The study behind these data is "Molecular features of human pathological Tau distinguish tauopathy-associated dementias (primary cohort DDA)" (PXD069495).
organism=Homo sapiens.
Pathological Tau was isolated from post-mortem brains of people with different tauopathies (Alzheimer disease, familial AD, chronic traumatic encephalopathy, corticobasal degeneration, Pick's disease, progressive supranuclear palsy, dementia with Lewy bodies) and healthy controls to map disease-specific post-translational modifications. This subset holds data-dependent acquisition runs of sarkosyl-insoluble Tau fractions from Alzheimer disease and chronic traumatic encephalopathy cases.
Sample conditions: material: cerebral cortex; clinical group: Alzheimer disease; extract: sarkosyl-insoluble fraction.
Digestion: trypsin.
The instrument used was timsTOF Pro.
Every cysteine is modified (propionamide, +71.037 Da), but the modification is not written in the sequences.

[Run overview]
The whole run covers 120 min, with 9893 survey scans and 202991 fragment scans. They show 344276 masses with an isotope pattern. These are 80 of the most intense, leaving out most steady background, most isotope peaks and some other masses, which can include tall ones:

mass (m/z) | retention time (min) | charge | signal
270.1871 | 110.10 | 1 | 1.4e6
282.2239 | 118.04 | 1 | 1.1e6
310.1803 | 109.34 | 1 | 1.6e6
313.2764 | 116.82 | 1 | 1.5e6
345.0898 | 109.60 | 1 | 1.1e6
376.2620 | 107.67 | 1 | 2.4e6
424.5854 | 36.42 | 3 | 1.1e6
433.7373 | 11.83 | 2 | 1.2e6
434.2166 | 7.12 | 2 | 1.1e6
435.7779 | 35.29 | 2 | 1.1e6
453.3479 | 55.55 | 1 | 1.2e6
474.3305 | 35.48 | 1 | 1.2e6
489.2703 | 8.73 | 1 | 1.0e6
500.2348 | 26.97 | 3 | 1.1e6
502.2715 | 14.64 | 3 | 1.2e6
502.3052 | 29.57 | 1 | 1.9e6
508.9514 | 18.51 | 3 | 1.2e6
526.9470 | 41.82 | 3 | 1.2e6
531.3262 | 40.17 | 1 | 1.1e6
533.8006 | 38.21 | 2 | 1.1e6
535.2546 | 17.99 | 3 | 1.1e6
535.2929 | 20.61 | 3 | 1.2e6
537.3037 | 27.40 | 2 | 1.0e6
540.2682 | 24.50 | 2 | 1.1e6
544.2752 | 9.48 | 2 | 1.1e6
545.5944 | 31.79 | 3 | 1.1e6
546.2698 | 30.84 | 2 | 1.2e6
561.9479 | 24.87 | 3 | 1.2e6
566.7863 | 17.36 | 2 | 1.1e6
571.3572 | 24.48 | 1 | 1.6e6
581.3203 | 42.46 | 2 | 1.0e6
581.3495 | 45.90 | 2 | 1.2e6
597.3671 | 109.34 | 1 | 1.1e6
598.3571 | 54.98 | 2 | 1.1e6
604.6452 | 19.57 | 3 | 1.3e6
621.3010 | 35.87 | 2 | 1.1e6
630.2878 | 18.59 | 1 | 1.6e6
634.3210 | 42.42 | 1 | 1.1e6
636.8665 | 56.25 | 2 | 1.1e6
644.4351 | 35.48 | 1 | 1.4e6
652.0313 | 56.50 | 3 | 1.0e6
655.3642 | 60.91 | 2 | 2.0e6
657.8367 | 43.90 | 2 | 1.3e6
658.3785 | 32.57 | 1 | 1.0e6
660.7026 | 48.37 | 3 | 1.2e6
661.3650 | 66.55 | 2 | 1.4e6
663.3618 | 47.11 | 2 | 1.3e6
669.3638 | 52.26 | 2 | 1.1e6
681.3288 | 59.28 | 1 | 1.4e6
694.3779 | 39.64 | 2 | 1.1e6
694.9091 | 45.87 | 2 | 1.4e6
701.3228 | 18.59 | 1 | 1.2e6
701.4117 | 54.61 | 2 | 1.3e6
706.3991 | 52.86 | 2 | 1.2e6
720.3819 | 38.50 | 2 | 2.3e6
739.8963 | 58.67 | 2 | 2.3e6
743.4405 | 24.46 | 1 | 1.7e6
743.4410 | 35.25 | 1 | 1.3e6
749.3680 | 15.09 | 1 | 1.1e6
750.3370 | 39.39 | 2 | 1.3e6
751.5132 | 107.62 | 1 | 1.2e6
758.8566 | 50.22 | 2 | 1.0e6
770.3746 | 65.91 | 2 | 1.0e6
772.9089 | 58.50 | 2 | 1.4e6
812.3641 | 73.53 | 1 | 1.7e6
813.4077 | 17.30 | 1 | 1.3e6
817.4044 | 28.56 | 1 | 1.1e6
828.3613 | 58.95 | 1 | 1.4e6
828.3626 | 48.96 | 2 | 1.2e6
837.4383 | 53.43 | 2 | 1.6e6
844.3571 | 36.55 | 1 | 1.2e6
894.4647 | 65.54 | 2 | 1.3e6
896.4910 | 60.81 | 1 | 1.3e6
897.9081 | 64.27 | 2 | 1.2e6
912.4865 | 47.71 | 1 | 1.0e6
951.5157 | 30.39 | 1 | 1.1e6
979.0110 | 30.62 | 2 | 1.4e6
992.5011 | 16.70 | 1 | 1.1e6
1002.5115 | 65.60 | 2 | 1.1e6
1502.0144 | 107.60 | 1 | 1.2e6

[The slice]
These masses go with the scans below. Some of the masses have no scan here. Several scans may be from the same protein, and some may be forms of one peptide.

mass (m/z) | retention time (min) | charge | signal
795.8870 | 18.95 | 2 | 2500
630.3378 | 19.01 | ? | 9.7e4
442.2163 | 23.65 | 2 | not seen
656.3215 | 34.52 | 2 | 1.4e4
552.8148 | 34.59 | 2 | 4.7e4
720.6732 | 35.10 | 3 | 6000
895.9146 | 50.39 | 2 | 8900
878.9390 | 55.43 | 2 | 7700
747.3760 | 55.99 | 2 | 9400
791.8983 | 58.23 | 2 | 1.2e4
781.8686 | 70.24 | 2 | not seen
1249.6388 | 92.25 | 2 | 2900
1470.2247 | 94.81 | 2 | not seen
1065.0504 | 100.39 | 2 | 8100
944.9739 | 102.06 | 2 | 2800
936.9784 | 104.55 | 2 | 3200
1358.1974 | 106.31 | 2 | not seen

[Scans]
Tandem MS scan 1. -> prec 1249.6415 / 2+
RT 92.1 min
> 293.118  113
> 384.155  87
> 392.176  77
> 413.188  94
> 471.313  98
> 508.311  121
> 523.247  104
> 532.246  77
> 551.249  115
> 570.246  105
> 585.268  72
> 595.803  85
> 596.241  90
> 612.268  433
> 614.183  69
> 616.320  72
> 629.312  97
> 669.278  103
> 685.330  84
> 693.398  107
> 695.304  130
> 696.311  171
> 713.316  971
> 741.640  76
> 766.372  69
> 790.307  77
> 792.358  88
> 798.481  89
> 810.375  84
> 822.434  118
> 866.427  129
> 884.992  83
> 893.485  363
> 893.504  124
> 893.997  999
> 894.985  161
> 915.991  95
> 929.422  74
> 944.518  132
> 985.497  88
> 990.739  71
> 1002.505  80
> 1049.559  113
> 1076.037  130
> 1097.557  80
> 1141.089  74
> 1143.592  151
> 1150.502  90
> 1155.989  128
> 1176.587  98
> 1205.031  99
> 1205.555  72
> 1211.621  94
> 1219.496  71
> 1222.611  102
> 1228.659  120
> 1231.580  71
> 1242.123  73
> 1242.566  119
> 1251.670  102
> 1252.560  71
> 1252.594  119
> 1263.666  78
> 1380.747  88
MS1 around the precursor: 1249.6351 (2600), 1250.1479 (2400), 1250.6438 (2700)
ID: GYYEVTPPTLVQTQVEGGATLFK (probable)
Source protein: Asparagine--tRNA ligase, cytoplasmic (NARS1, O43776)
Fragment assignments: b3+ (384.155), y4+ (508.311), b5+ (612.268), y7+ (693.398), b6-H2O+ (695.304), b6+ (713.316), b7-H2O+ (792.358), b7+ (810.375), y8+ (822.434), y17-NH3++ (884.992), y17++ (893.485), y10+ (1049.559)

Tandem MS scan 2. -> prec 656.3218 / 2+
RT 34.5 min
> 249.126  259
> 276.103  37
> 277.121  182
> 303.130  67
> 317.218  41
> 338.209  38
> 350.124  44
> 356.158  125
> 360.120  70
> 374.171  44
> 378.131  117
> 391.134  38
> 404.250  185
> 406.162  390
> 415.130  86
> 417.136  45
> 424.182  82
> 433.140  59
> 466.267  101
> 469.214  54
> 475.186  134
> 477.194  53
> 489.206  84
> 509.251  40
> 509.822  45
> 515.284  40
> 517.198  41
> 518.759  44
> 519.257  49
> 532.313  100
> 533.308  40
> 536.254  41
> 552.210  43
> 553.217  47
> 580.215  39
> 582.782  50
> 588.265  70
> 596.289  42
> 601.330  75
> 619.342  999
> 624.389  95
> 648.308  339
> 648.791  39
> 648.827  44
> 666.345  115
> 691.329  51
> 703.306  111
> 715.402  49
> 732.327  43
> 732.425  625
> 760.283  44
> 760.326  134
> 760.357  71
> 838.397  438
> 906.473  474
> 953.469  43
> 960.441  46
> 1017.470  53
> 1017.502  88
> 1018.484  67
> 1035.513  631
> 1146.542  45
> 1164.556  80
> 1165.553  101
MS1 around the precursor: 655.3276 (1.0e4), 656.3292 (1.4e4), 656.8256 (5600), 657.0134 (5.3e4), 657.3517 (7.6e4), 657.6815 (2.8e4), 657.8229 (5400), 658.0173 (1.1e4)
ID: FEECISQSAVK (confident)
Source protein: Mitofusin-2 (MFN2, O95140) (or a close relative)
Fragment assignments: a2+ (249.126), b2+ (277.121), int SQS (303.130), y3+ (317.218), y4+ (404.250), b3+ (406.162), int EEC-H2O (415.130), int EEC (433.140), y9-H2O++ (509.251), y5-NH3+ (515.284), y5+ (532.313), a4+ (552.210), b4+ (580.215), y10++ (582.782), y6-H2O+ (601.330), y6+ (619.342), y7-NH3+ (715.402), y7+ (732.425), y8+ (906.473), y9-H2O+ (1017.502), y9-NH3+ (1018.484), y9+ (1035.513), y10-H2O+ (1146.542), y10+ (1164.556), y10+ 13C (1165.553)

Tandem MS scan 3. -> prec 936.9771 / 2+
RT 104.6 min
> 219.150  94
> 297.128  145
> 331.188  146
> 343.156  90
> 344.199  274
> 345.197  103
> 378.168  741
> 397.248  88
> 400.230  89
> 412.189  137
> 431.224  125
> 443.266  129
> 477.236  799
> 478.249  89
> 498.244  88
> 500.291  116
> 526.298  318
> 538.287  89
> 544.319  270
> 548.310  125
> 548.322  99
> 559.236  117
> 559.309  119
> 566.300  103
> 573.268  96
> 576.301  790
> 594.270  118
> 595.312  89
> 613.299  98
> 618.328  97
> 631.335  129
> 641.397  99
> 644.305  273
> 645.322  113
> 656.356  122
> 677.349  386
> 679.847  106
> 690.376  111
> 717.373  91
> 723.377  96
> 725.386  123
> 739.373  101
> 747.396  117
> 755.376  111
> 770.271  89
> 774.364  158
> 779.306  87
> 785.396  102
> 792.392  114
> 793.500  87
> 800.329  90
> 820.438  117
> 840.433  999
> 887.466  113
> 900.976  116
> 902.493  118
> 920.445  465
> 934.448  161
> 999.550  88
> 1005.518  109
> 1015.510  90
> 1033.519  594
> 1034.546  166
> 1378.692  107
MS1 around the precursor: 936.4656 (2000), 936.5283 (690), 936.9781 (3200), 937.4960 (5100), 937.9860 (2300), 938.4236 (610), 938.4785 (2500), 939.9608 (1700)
ID: DVYVVTDQIPVFVTMF (confident)
Source protein: Transmembrane glycoprotein NMB (GPNMB, Q14956)
Fragment assignments: y2+ (297.128), int PVF (344.199), b3+ (378.168), int PVFV (443.266), b4+ (477.236), a5+ (548.310), b5+ (576.301), y5+ (644.305), b6+ (677.349), b7-H2O+ (774.364), b7+ (792.392), y7+ (840.433), b8+ (920.445), b9-H2O+ (1015.510), b9+ (1033.519), y12-H2O+ (1378.692)

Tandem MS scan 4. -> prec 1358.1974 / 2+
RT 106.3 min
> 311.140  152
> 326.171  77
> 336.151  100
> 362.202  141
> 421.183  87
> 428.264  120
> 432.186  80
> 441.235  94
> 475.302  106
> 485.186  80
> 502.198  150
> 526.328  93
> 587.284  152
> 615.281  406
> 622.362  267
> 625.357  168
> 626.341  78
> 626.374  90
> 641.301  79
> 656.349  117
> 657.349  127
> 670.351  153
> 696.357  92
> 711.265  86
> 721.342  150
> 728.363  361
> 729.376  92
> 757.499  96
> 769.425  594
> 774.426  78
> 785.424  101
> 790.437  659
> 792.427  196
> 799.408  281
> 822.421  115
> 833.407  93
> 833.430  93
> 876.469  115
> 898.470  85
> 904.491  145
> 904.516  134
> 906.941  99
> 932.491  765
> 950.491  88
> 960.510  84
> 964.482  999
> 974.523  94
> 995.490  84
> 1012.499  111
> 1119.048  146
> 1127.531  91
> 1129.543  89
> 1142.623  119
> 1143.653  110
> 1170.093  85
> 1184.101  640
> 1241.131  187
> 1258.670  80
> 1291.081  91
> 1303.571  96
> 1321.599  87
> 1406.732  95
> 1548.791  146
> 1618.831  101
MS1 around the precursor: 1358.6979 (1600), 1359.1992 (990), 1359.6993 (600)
ID: YVVLFFYPLDFTFVCPTEIIAF (probable)
Source protein: Peroxiredoxin-2 (PRDX2, P32119)
Fragment assignments: int PLD (326.171), b3+ (362.202), int PTEI (441.235), int CPTE (502.198), b5+ (622.362), int PTEIIA (625.357), b6+ (769.425), y7+ (790.437), a7+ (904.491), b7+ (932.491), y8+ (964.482), b9+ (1142.623)

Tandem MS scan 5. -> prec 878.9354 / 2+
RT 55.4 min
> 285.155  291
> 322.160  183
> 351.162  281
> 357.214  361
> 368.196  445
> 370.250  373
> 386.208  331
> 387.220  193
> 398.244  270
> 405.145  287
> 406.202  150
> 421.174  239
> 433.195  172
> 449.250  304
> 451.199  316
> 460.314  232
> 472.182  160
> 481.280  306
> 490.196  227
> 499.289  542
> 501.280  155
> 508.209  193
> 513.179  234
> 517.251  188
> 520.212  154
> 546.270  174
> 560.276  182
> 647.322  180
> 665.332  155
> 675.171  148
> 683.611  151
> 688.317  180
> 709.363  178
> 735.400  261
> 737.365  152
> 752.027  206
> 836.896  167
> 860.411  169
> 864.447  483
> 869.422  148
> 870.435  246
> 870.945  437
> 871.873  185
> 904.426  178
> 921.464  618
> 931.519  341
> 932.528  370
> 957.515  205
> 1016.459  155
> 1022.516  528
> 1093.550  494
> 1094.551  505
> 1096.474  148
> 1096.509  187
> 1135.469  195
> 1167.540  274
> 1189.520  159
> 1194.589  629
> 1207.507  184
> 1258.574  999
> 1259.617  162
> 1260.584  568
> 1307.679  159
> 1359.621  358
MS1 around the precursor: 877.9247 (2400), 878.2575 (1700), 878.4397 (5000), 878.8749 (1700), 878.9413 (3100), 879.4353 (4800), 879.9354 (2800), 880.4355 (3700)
ID: IGNITPADAGTYYCVK (probable)
Source protein: Tyrosine-protein phosphatase non-receptor type substrate 1 (SIRPA, P78324)
Fragment assignments: b3+ (285.155), b4+ (398.244), b5-H2O+ (481.280), b5+ (499.289), parent-NH3++ (870.435), y7+ (904.426), y11+ (1258.574), y12+ (1359.621)

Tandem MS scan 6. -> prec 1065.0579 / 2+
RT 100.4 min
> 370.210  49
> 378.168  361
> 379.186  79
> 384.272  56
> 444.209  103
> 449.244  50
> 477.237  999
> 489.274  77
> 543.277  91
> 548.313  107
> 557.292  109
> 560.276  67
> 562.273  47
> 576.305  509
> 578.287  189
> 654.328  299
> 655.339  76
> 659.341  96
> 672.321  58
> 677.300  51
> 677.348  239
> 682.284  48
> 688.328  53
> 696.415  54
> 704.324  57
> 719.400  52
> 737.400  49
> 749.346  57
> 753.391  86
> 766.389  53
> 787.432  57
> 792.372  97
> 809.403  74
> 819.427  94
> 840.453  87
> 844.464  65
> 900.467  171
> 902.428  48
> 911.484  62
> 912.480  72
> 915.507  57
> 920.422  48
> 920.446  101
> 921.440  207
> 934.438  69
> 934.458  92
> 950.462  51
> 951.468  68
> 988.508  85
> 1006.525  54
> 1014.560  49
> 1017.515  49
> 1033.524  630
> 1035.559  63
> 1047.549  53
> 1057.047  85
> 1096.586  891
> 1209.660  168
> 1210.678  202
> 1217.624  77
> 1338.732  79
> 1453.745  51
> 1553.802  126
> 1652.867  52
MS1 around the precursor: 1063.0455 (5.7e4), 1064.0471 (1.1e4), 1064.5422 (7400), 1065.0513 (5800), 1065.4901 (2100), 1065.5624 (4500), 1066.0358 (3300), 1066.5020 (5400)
Relative to scan 3, this peptide measures about 256.16 Da heavier. The peaks in common include scan 3's b3+, b4+, b5+, b6+, b8+ and b9+. Shifted by that mass: that scan's y5+ to 900.467 (y7+ here), y7+ to 1096.586 (y9+ here).
ID: DVYVVTDQIPVFVTMFQK (confident)
Source protein: Transmembrane glycoprotein NMB (GPNMB, Q14956)
Fragment assignments: b3+ (378.168), int VTDQ (444.209), b4+ (477.237), b5+ (576.305), y5+ (654.328), b6-H2O+ (659.341), b6+ (677.348), y6+ (753.391), b7+ (792.372), y7+ (900.467), b8-H2O+ (902.428), b8+ (920.446), b9+ (1033.524), y9+ (1096.586), y10+ (1209.660), y13+ (1553.802), y14+ (1652.867)

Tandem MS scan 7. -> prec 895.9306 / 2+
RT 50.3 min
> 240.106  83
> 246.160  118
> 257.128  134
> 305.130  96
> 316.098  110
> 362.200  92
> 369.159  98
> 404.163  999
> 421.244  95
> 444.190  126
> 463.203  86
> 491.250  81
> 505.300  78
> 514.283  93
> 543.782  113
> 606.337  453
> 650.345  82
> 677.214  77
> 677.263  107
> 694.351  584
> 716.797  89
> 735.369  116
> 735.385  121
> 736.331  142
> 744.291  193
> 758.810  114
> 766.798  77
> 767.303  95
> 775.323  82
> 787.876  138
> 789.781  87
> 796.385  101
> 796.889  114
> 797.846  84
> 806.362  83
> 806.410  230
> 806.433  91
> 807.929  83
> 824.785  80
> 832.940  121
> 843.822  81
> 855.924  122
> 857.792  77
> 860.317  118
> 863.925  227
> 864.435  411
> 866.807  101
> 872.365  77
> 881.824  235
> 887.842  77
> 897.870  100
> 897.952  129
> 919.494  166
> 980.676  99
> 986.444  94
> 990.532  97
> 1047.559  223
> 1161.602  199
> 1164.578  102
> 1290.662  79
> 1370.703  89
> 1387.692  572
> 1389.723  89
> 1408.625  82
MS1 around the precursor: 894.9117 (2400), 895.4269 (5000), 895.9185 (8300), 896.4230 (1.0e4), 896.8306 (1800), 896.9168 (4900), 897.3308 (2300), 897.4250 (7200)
ID: AQGM[Oxidation]PEGGGALAEGFQVR (confident)
Source protein: Mitofusin-2 (MFN2, O95140)
Fragment assignments: b3+ (257.128), b4+ (404.163), y11-H2O++ (543.782), y5+ (606.337), y14++ (694.351), y6+ (735.385), b8+ (744.291), y16-NH3++ (787.876), y16++ (796.385), y16++ 13C (796.889), y7+ (806.410), parent-CH4SO++ (863.925), parent-CH4SO++ 13C (864.435), b10+ (872.365), y8+ (919.494), y9+ (990.532), y10+ (1047.559), y12+ (1161.602), y13+ (1290.662), y14+ (1387.692)

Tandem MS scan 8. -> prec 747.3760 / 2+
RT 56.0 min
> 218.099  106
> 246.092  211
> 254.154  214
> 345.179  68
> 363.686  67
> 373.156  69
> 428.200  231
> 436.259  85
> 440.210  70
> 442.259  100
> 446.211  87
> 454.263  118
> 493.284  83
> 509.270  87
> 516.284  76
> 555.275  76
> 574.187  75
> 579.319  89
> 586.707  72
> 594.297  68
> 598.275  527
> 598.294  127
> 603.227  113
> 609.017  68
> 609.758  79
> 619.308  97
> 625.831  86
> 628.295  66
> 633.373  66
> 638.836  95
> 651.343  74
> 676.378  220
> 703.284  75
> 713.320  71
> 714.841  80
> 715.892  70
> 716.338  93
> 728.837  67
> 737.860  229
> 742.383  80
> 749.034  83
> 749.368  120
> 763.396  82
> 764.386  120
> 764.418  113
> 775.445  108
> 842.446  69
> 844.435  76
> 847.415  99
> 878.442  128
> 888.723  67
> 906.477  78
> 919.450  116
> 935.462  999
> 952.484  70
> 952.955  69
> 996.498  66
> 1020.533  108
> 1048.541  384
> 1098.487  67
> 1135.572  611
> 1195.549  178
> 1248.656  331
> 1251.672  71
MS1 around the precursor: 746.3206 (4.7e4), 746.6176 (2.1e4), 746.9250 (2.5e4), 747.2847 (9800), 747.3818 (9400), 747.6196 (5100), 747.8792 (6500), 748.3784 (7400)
ID: ACISIGNQNFEVK (confident)
Source protein: Dual specificity mitogen-activated protein kinase kinase 6 (MAP2K6, P52564)
Fragment assignments: a2+ (218.099), b2+ (246.092), b4-H2O+ (428.200), b4+ (446.211), b6-H2O+ (598.294), y5-NH3+ (619.308), b7-NH3+ (713.320), y6+ (764.386), y7+ (878.442), y8+ (935.462), y9+ (1048.541), y10+ (1135.572), y11+ (1248.656)

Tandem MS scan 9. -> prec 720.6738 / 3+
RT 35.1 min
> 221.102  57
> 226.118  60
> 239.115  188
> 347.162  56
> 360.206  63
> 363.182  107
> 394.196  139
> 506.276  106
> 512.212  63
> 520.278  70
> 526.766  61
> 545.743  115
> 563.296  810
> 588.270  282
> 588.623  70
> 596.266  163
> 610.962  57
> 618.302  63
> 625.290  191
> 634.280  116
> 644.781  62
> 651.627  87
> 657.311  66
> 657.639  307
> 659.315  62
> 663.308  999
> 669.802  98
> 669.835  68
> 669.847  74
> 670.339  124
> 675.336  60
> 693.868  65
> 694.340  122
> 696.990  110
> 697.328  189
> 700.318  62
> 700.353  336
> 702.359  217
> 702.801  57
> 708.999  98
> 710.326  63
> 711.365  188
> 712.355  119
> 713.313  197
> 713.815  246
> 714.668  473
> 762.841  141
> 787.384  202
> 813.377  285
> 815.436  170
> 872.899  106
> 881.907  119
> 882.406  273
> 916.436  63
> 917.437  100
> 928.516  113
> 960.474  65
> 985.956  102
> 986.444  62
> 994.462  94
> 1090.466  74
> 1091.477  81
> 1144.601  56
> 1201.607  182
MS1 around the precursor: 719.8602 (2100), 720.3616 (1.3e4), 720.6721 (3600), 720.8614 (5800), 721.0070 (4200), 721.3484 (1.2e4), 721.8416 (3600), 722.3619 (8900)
ID: ATPQHTVSFTCESHGFSPR (confident)
Source protein: Tyrosine-protein phosphatase non-receptor type substrate 1 (SIRPA, P78324) (or a close relative)
Fragment assignments: int PQH (363.182), y7++ (394.196), y4+ (506.276), b10-H2O++ (526.766), y9++ (545.743), y5+ (563.296), y10++ (596.266), b6-H2O+ (618.302), y17+++ (663.308), y11++ (669.802), y18+++ (696.990), y18+++ 13C (697.328), y6+ (700.353), y12++ (713.313), y12++ 13C (713.815), parent-H2O+++ (714.668), y13++ (762.841), y7+ (787.384), y14++ (813.377), y15-H2O++ (872.899), y15++ (881.907), y8+ (916.436), y17-NH3++ (985.956), y17++ (994.462), y9+ (1090.466), y9+ 13C (1091.477)

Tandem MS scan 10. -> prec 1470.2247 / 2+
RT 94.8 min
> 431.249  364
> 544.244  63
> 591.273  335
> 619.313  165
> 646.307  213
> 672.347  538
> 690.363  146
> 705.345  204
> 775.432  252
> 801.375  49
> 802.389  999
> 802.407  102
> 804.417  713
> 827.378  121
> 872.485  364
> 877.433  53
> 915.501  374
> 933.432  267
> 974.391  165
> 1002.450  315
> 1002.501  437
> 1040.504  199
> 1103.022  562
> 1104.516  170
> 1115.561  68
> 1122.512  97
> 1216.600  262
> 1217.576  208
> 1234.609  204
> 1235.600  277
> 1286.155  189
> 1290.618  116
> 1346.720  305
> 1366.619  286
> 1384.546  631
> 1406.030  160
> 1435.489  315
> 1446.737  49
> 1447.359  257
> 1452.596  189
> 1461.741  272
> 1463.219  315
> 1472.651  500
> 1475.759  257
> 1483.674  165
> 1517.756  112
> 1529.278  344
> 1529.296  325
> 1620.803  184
ID: LNLSNFEDSTLSTATTLESIPSSTGEPK (probable)
Source protein: Isoform 3 of Synaptotagmin-7 (SYT7, O43581-3)
Fragment assignments: b6-NH3+ (672.347), y7+ (705.345), b7-NH3+ (801.375), y8+ (802.389), b8+ (933.432), b9-H2O+ (1002.450), y10+ (1002.501), b11-H2O+ (1216.600), b11-NH3+ (1217.576), b11+ (1234.609), y14+ (1446.737), y15+ (1517.756)

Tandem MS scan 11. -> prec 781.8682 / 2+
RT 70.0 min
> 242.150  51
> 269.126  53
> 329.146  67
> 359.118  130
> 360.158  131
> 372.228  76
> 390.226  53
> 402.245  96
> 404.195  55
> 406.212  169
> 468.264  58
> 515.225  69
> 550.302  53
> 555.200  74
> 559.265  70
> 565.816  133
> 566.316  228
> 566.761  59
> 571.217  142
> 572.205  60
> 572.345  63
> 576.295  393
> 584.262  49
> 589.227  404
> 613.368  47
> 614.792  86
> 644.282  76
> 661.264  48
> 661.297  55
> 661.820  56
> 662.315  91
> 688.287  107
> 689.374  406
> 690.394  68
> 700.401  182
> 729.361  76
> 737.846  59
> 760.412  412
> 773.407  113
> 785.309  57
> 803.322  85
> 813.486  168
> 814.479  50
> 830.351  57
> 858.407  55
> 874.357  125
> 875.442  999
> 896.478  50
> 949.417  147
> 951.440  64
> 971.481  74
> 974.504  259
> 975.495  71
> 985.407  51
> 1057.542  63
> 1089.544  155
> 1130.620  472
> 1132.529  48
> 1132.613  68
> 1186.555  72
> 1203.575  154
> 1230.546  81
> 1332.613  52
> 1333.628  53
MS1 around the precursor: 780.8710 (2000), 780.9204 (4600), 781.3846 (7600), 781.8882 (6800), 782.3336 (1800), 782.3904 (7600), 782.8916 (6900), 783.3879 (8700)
ID: no peptide assigned

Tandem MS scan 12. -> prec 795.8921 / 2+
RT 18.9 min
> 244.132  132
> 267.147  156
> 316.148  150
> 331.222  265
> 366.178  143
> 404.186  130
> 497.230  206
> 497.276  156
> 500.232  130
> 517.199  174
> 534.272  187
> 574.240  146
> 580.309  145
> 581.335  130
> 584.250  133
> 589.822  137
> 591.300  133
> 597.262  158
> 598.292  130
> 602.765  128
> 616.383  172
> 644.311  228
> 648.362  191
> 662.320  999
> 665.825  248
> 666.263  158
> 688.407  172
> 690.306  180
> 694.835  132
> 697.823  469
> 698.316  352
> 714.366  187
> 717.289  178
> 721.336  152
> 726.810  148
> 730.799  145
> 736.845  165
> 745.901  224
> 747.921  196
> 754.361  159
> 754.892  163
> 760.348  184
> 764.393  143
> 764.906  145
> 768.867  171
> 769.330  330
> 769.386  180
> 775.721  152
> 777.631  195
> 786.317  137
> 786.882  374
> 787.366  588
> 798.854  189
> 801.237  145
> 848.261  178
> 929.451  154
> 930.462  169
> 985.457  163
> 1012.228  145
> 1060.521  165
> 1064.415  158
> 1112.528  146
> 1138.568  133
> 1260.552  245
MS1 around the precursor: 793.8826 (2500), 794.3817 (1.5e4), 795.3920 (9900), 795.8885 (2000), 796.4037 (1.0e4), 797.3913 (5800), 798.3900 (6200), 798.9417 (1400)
ID: PVPGQTPHDESDRR (possible)
Source protein: Isoform 3 of Synaptotagmin-7 (SYT7, O43581-3) (or a close relative), if the peptide is right
Fragment assignments: y2+ (331.222), y8-H2O++ (497.230), b6+ (580.309), y5-H2O+ (644.311), y5+ (662.320), y12++ (697.823), parent-H2O++ (786.882), parent-NH3++ (787.366), b9+ (929.451), b9+ 13C (930.462), y9+ (1112.528), b12+ (1260.552)

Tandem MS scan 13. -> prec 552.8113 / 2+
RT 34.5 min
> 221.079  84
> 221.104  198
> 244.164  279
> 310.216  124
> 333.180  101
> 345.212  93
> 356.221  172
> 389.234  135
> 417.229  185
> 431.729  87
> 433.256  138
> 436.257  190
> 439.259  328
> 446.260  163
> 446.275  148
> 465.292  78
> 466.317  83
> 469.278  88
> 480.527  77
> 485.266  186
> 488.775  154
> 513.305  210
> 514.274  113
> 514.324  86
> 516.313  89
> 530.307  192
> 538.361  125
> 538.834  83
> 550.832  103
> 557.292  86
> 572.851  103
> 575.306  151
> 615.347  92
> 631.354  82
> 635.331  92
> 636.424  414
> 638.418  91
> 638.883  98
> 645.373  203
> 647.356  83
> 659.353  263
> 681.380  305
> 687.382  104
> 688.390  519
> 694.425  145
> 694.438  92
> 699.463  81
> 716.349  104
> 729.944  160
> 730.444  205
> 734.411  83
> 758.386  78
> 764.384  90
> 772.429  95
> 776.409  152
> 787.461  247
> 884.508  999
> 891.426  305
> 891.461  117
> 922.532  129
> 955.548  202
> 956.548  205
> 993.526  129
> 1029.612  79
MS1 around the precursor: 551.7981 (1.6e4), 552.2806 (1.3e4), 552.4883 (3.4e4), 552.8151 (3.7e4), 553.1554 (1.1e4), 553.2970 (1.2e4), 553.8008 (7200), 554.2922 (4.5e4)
ID: no reliable match

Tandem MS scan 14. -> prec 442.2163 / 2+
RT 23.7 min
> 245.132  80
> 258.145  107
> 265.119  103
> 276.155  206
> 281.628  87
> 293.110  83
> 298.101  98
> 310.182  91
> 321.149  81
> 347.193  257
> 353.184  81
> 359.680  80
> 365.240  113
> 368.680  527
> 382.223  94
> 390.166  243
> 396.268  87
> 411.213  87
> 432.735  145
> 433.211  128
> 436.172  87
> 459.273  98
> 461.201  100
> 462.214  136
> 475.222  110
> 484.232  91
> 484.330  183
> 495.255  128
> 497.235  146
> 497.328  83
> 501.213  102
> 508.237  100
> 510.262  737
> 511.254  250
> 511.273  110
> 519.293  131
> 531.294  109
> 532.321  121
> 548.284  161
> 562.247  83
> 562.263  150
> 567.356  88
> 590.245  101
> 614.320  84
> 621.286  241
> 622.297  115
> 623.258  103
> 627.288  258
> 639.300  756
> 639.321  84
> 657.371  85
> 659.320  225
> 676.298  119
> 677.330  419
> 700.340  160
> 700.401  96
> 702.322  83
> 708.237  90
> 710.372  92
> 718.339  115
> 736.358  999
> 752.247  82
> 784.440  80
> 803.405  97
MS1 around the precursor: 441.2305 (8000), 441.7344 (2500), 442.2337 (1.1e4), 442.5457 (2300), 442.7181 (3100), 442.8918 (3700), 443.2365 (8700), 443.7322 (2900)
ID: FPEYAEK (confident)
Source protein: Omega-amidase NIT2 (NIT2, Q9NQR4)
Fragment assignments: b2+ (245.132), y2-H2O+ (258.145), y2+ (276.155), y3+ (347.193), y6-H2O++ (359.680), y6++ (368.680), int PEY (390.166), parent-H2O++ (433.211), int PEYA (461.201), y4+ (510.262), int PEYAE (590.245), y5-H2O+ (621.286), y5+ (639.300), y6-H2O+ (718.339), y6+ (736.358)

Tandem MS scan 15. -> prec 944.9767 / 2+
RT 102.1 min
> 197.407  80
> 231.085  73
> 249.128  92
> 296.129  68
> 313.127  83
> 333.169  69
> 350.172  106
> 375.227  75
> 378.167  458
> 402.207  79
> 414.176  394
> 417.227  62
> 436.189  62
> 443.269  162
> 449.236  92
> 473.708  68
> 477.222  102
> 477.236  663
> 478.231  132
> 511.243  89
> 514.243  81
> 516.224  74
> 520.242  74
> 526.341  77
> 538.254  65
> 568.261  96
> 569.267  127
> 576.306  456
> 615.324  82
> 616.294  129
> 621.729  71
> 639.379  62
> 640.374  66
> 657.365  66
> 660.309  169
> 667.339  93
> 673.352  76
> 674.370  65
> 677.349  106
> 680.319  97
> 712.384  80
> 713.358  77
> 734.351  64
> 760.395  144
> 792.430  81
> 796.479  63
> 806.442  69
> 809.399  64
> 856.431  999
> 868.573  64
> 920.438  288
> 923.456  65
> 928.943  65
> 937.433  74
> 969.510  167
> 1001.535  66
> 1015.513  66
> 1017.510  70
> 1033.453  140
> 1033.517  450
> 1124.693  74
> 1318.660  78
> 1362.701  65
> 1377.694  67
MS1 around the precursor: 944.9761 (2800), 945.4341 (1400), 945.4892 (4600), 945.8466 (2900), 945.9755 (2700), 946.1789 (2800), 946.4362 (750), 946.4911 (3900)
Compared with scan 3, the neutral mass is about 16.00 Da heavier. The peaks in common include that scan's b3+, b4+, b5+, b6+, b8+ and b9+. Moved by the same mass: that scan's y2+ to 313.127, y5+ to 660.309, y7+ to 856.431.
ID: DVYVVTDQIPVFVTM[Oxidation]F (confident)
Source protein: Transmembrane glycoprotein NMB (GPNMB, Q14956)
Fragment assignments: y2+ (313.127), a3+ (350.172), b3+ (378.167), y3+ (414.176), int PVFV (443.269), b4+ (477.236), b5+ (576.306), y5+ (660.309), b6+ (677.349), y7-CH4SO+ (792.430), y7+ (856.431), b8+ (920.438), y8+ (969.510), b9-H2O+ (1015.513), b9+ (1033.517)

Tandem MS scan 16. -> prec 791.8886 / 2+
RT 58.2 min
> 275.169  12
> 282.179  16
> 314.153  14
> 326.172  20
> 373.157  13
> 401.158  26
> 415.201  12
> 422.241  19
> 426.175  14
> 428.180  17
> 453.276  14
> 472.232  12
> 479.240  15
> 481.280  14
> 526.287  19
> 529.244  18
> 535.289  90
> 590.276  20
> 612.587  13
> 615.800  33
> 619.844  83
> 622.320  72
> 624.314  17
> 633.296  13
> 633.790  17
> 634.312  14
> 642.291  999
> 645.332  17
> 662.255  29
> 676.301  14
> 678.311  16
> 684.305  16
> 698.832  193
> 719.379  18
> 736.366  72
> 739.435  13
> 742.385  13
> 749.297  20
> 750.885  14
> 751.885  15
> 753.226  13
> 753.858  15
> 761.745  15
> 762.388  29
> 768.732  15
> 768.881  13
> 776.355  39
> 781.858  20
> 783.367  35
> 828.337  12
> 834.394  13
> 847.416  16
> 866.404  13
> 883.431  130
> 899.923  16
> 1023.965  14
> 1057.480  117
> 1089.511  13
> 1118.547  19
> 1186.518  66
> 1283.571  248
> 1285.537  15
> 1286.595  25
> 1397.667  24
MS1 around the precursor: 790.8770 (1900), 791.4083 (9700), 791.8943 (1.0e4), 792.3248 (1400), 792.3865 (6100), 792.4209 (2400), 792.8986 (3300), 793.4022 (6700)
ID: VSLPECFNSPYGAK (confident)
Source protein: Omega-amidase NIT2 (NIT2, Q9NQR4)
Fragment assignments: y3+ (275.169), b3-H2O+ (282.179), b5+ (526.287), y9++ (529.244), y5+ (535.289), y6+ (622.320), y11++ (642.291), y12++ (698.832), y7+ (736.366), int PECFNS (749.297), parent-NH3++ (783.367), y8-NH3+ (866.404), y8+ (883.431), y9+ (1057.480), y10+ (1186.518), y11+ (1283.571)

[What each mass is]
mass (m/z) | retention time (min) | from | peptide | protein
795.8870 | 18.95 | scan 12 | PVPGQTPHDESDRR (uncertain) | SYT7 (or a close relative), if the peptide is right
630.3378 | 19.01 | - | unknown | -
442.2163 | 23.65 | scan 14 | FPEYAEK | NIT2
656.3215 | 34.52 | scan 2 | FEECISQSAVK | MFN2 (or a close relative)
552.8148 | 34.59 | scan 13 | unknown | -
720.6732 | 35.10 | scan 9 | ATPQHTVSFTCESHGFSPR | SIRPA (or a close relative)
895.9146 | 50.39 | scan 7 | AQGM[Oxidation]PEGGGALAEGFQVR | MFN2
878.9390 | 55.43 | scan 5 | IGNITPADAGTYYCVK | SIRPA
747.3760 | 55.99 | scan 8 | ACISIGNQNFEVK | MAP2K6
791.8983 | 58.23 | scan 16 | VSLPECFNSPYGAK | NIT2
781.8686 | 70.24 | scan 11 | unknown | -
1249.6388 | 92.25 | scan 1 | GYYEVTPPTLVQTQVEGGATLFK | NARS1
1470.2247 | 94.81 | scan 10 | LNLSNFEDSTLSTATTLESIPSSTGEPK | SYT7
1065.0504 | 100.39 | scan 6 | DVYVVTDQIPVFVTMFQK | GPNMB
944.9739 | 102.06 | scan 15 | DVYVVTDQIPVFVTM[Oxidation]F | GPNMB
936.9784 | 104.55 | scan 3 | DVYVVTDQIPVFVTMF | GPNMB
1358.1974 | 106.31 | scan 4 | YVVLFFYPLDFTFVCPTEIIAF | PRDX2

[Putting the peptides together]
- Scans 2 and 7: 2 peptides of Mitofusin-2 (MFN2, O95140). These scans cover residues 317-334 and 345-355 of its 757 residues. 1 of the peptides could also come from a close relative.
- Scans 3, 6 and 15: 2 peptides of Transmembrane glycoprotein NMB (GPNMB, Q14956). These scans cover residues 228-245 of its 572 residues.
- Scans 5 and 9: 2 peptides of Tyrosine-protein phosphatase non-receptor type substrate 1 (SIRPA, P78324). These scans cover residues 108-123 and 160-178 of its 504 residues. 1 of the peptides could also come from a close relative.
- Scans 14 and 16: 2 peptides of Omega-amidase NIT2 (NIT2, Q9NQR4). These scans cover residues 39-52 and 54-60 of its 276 residues.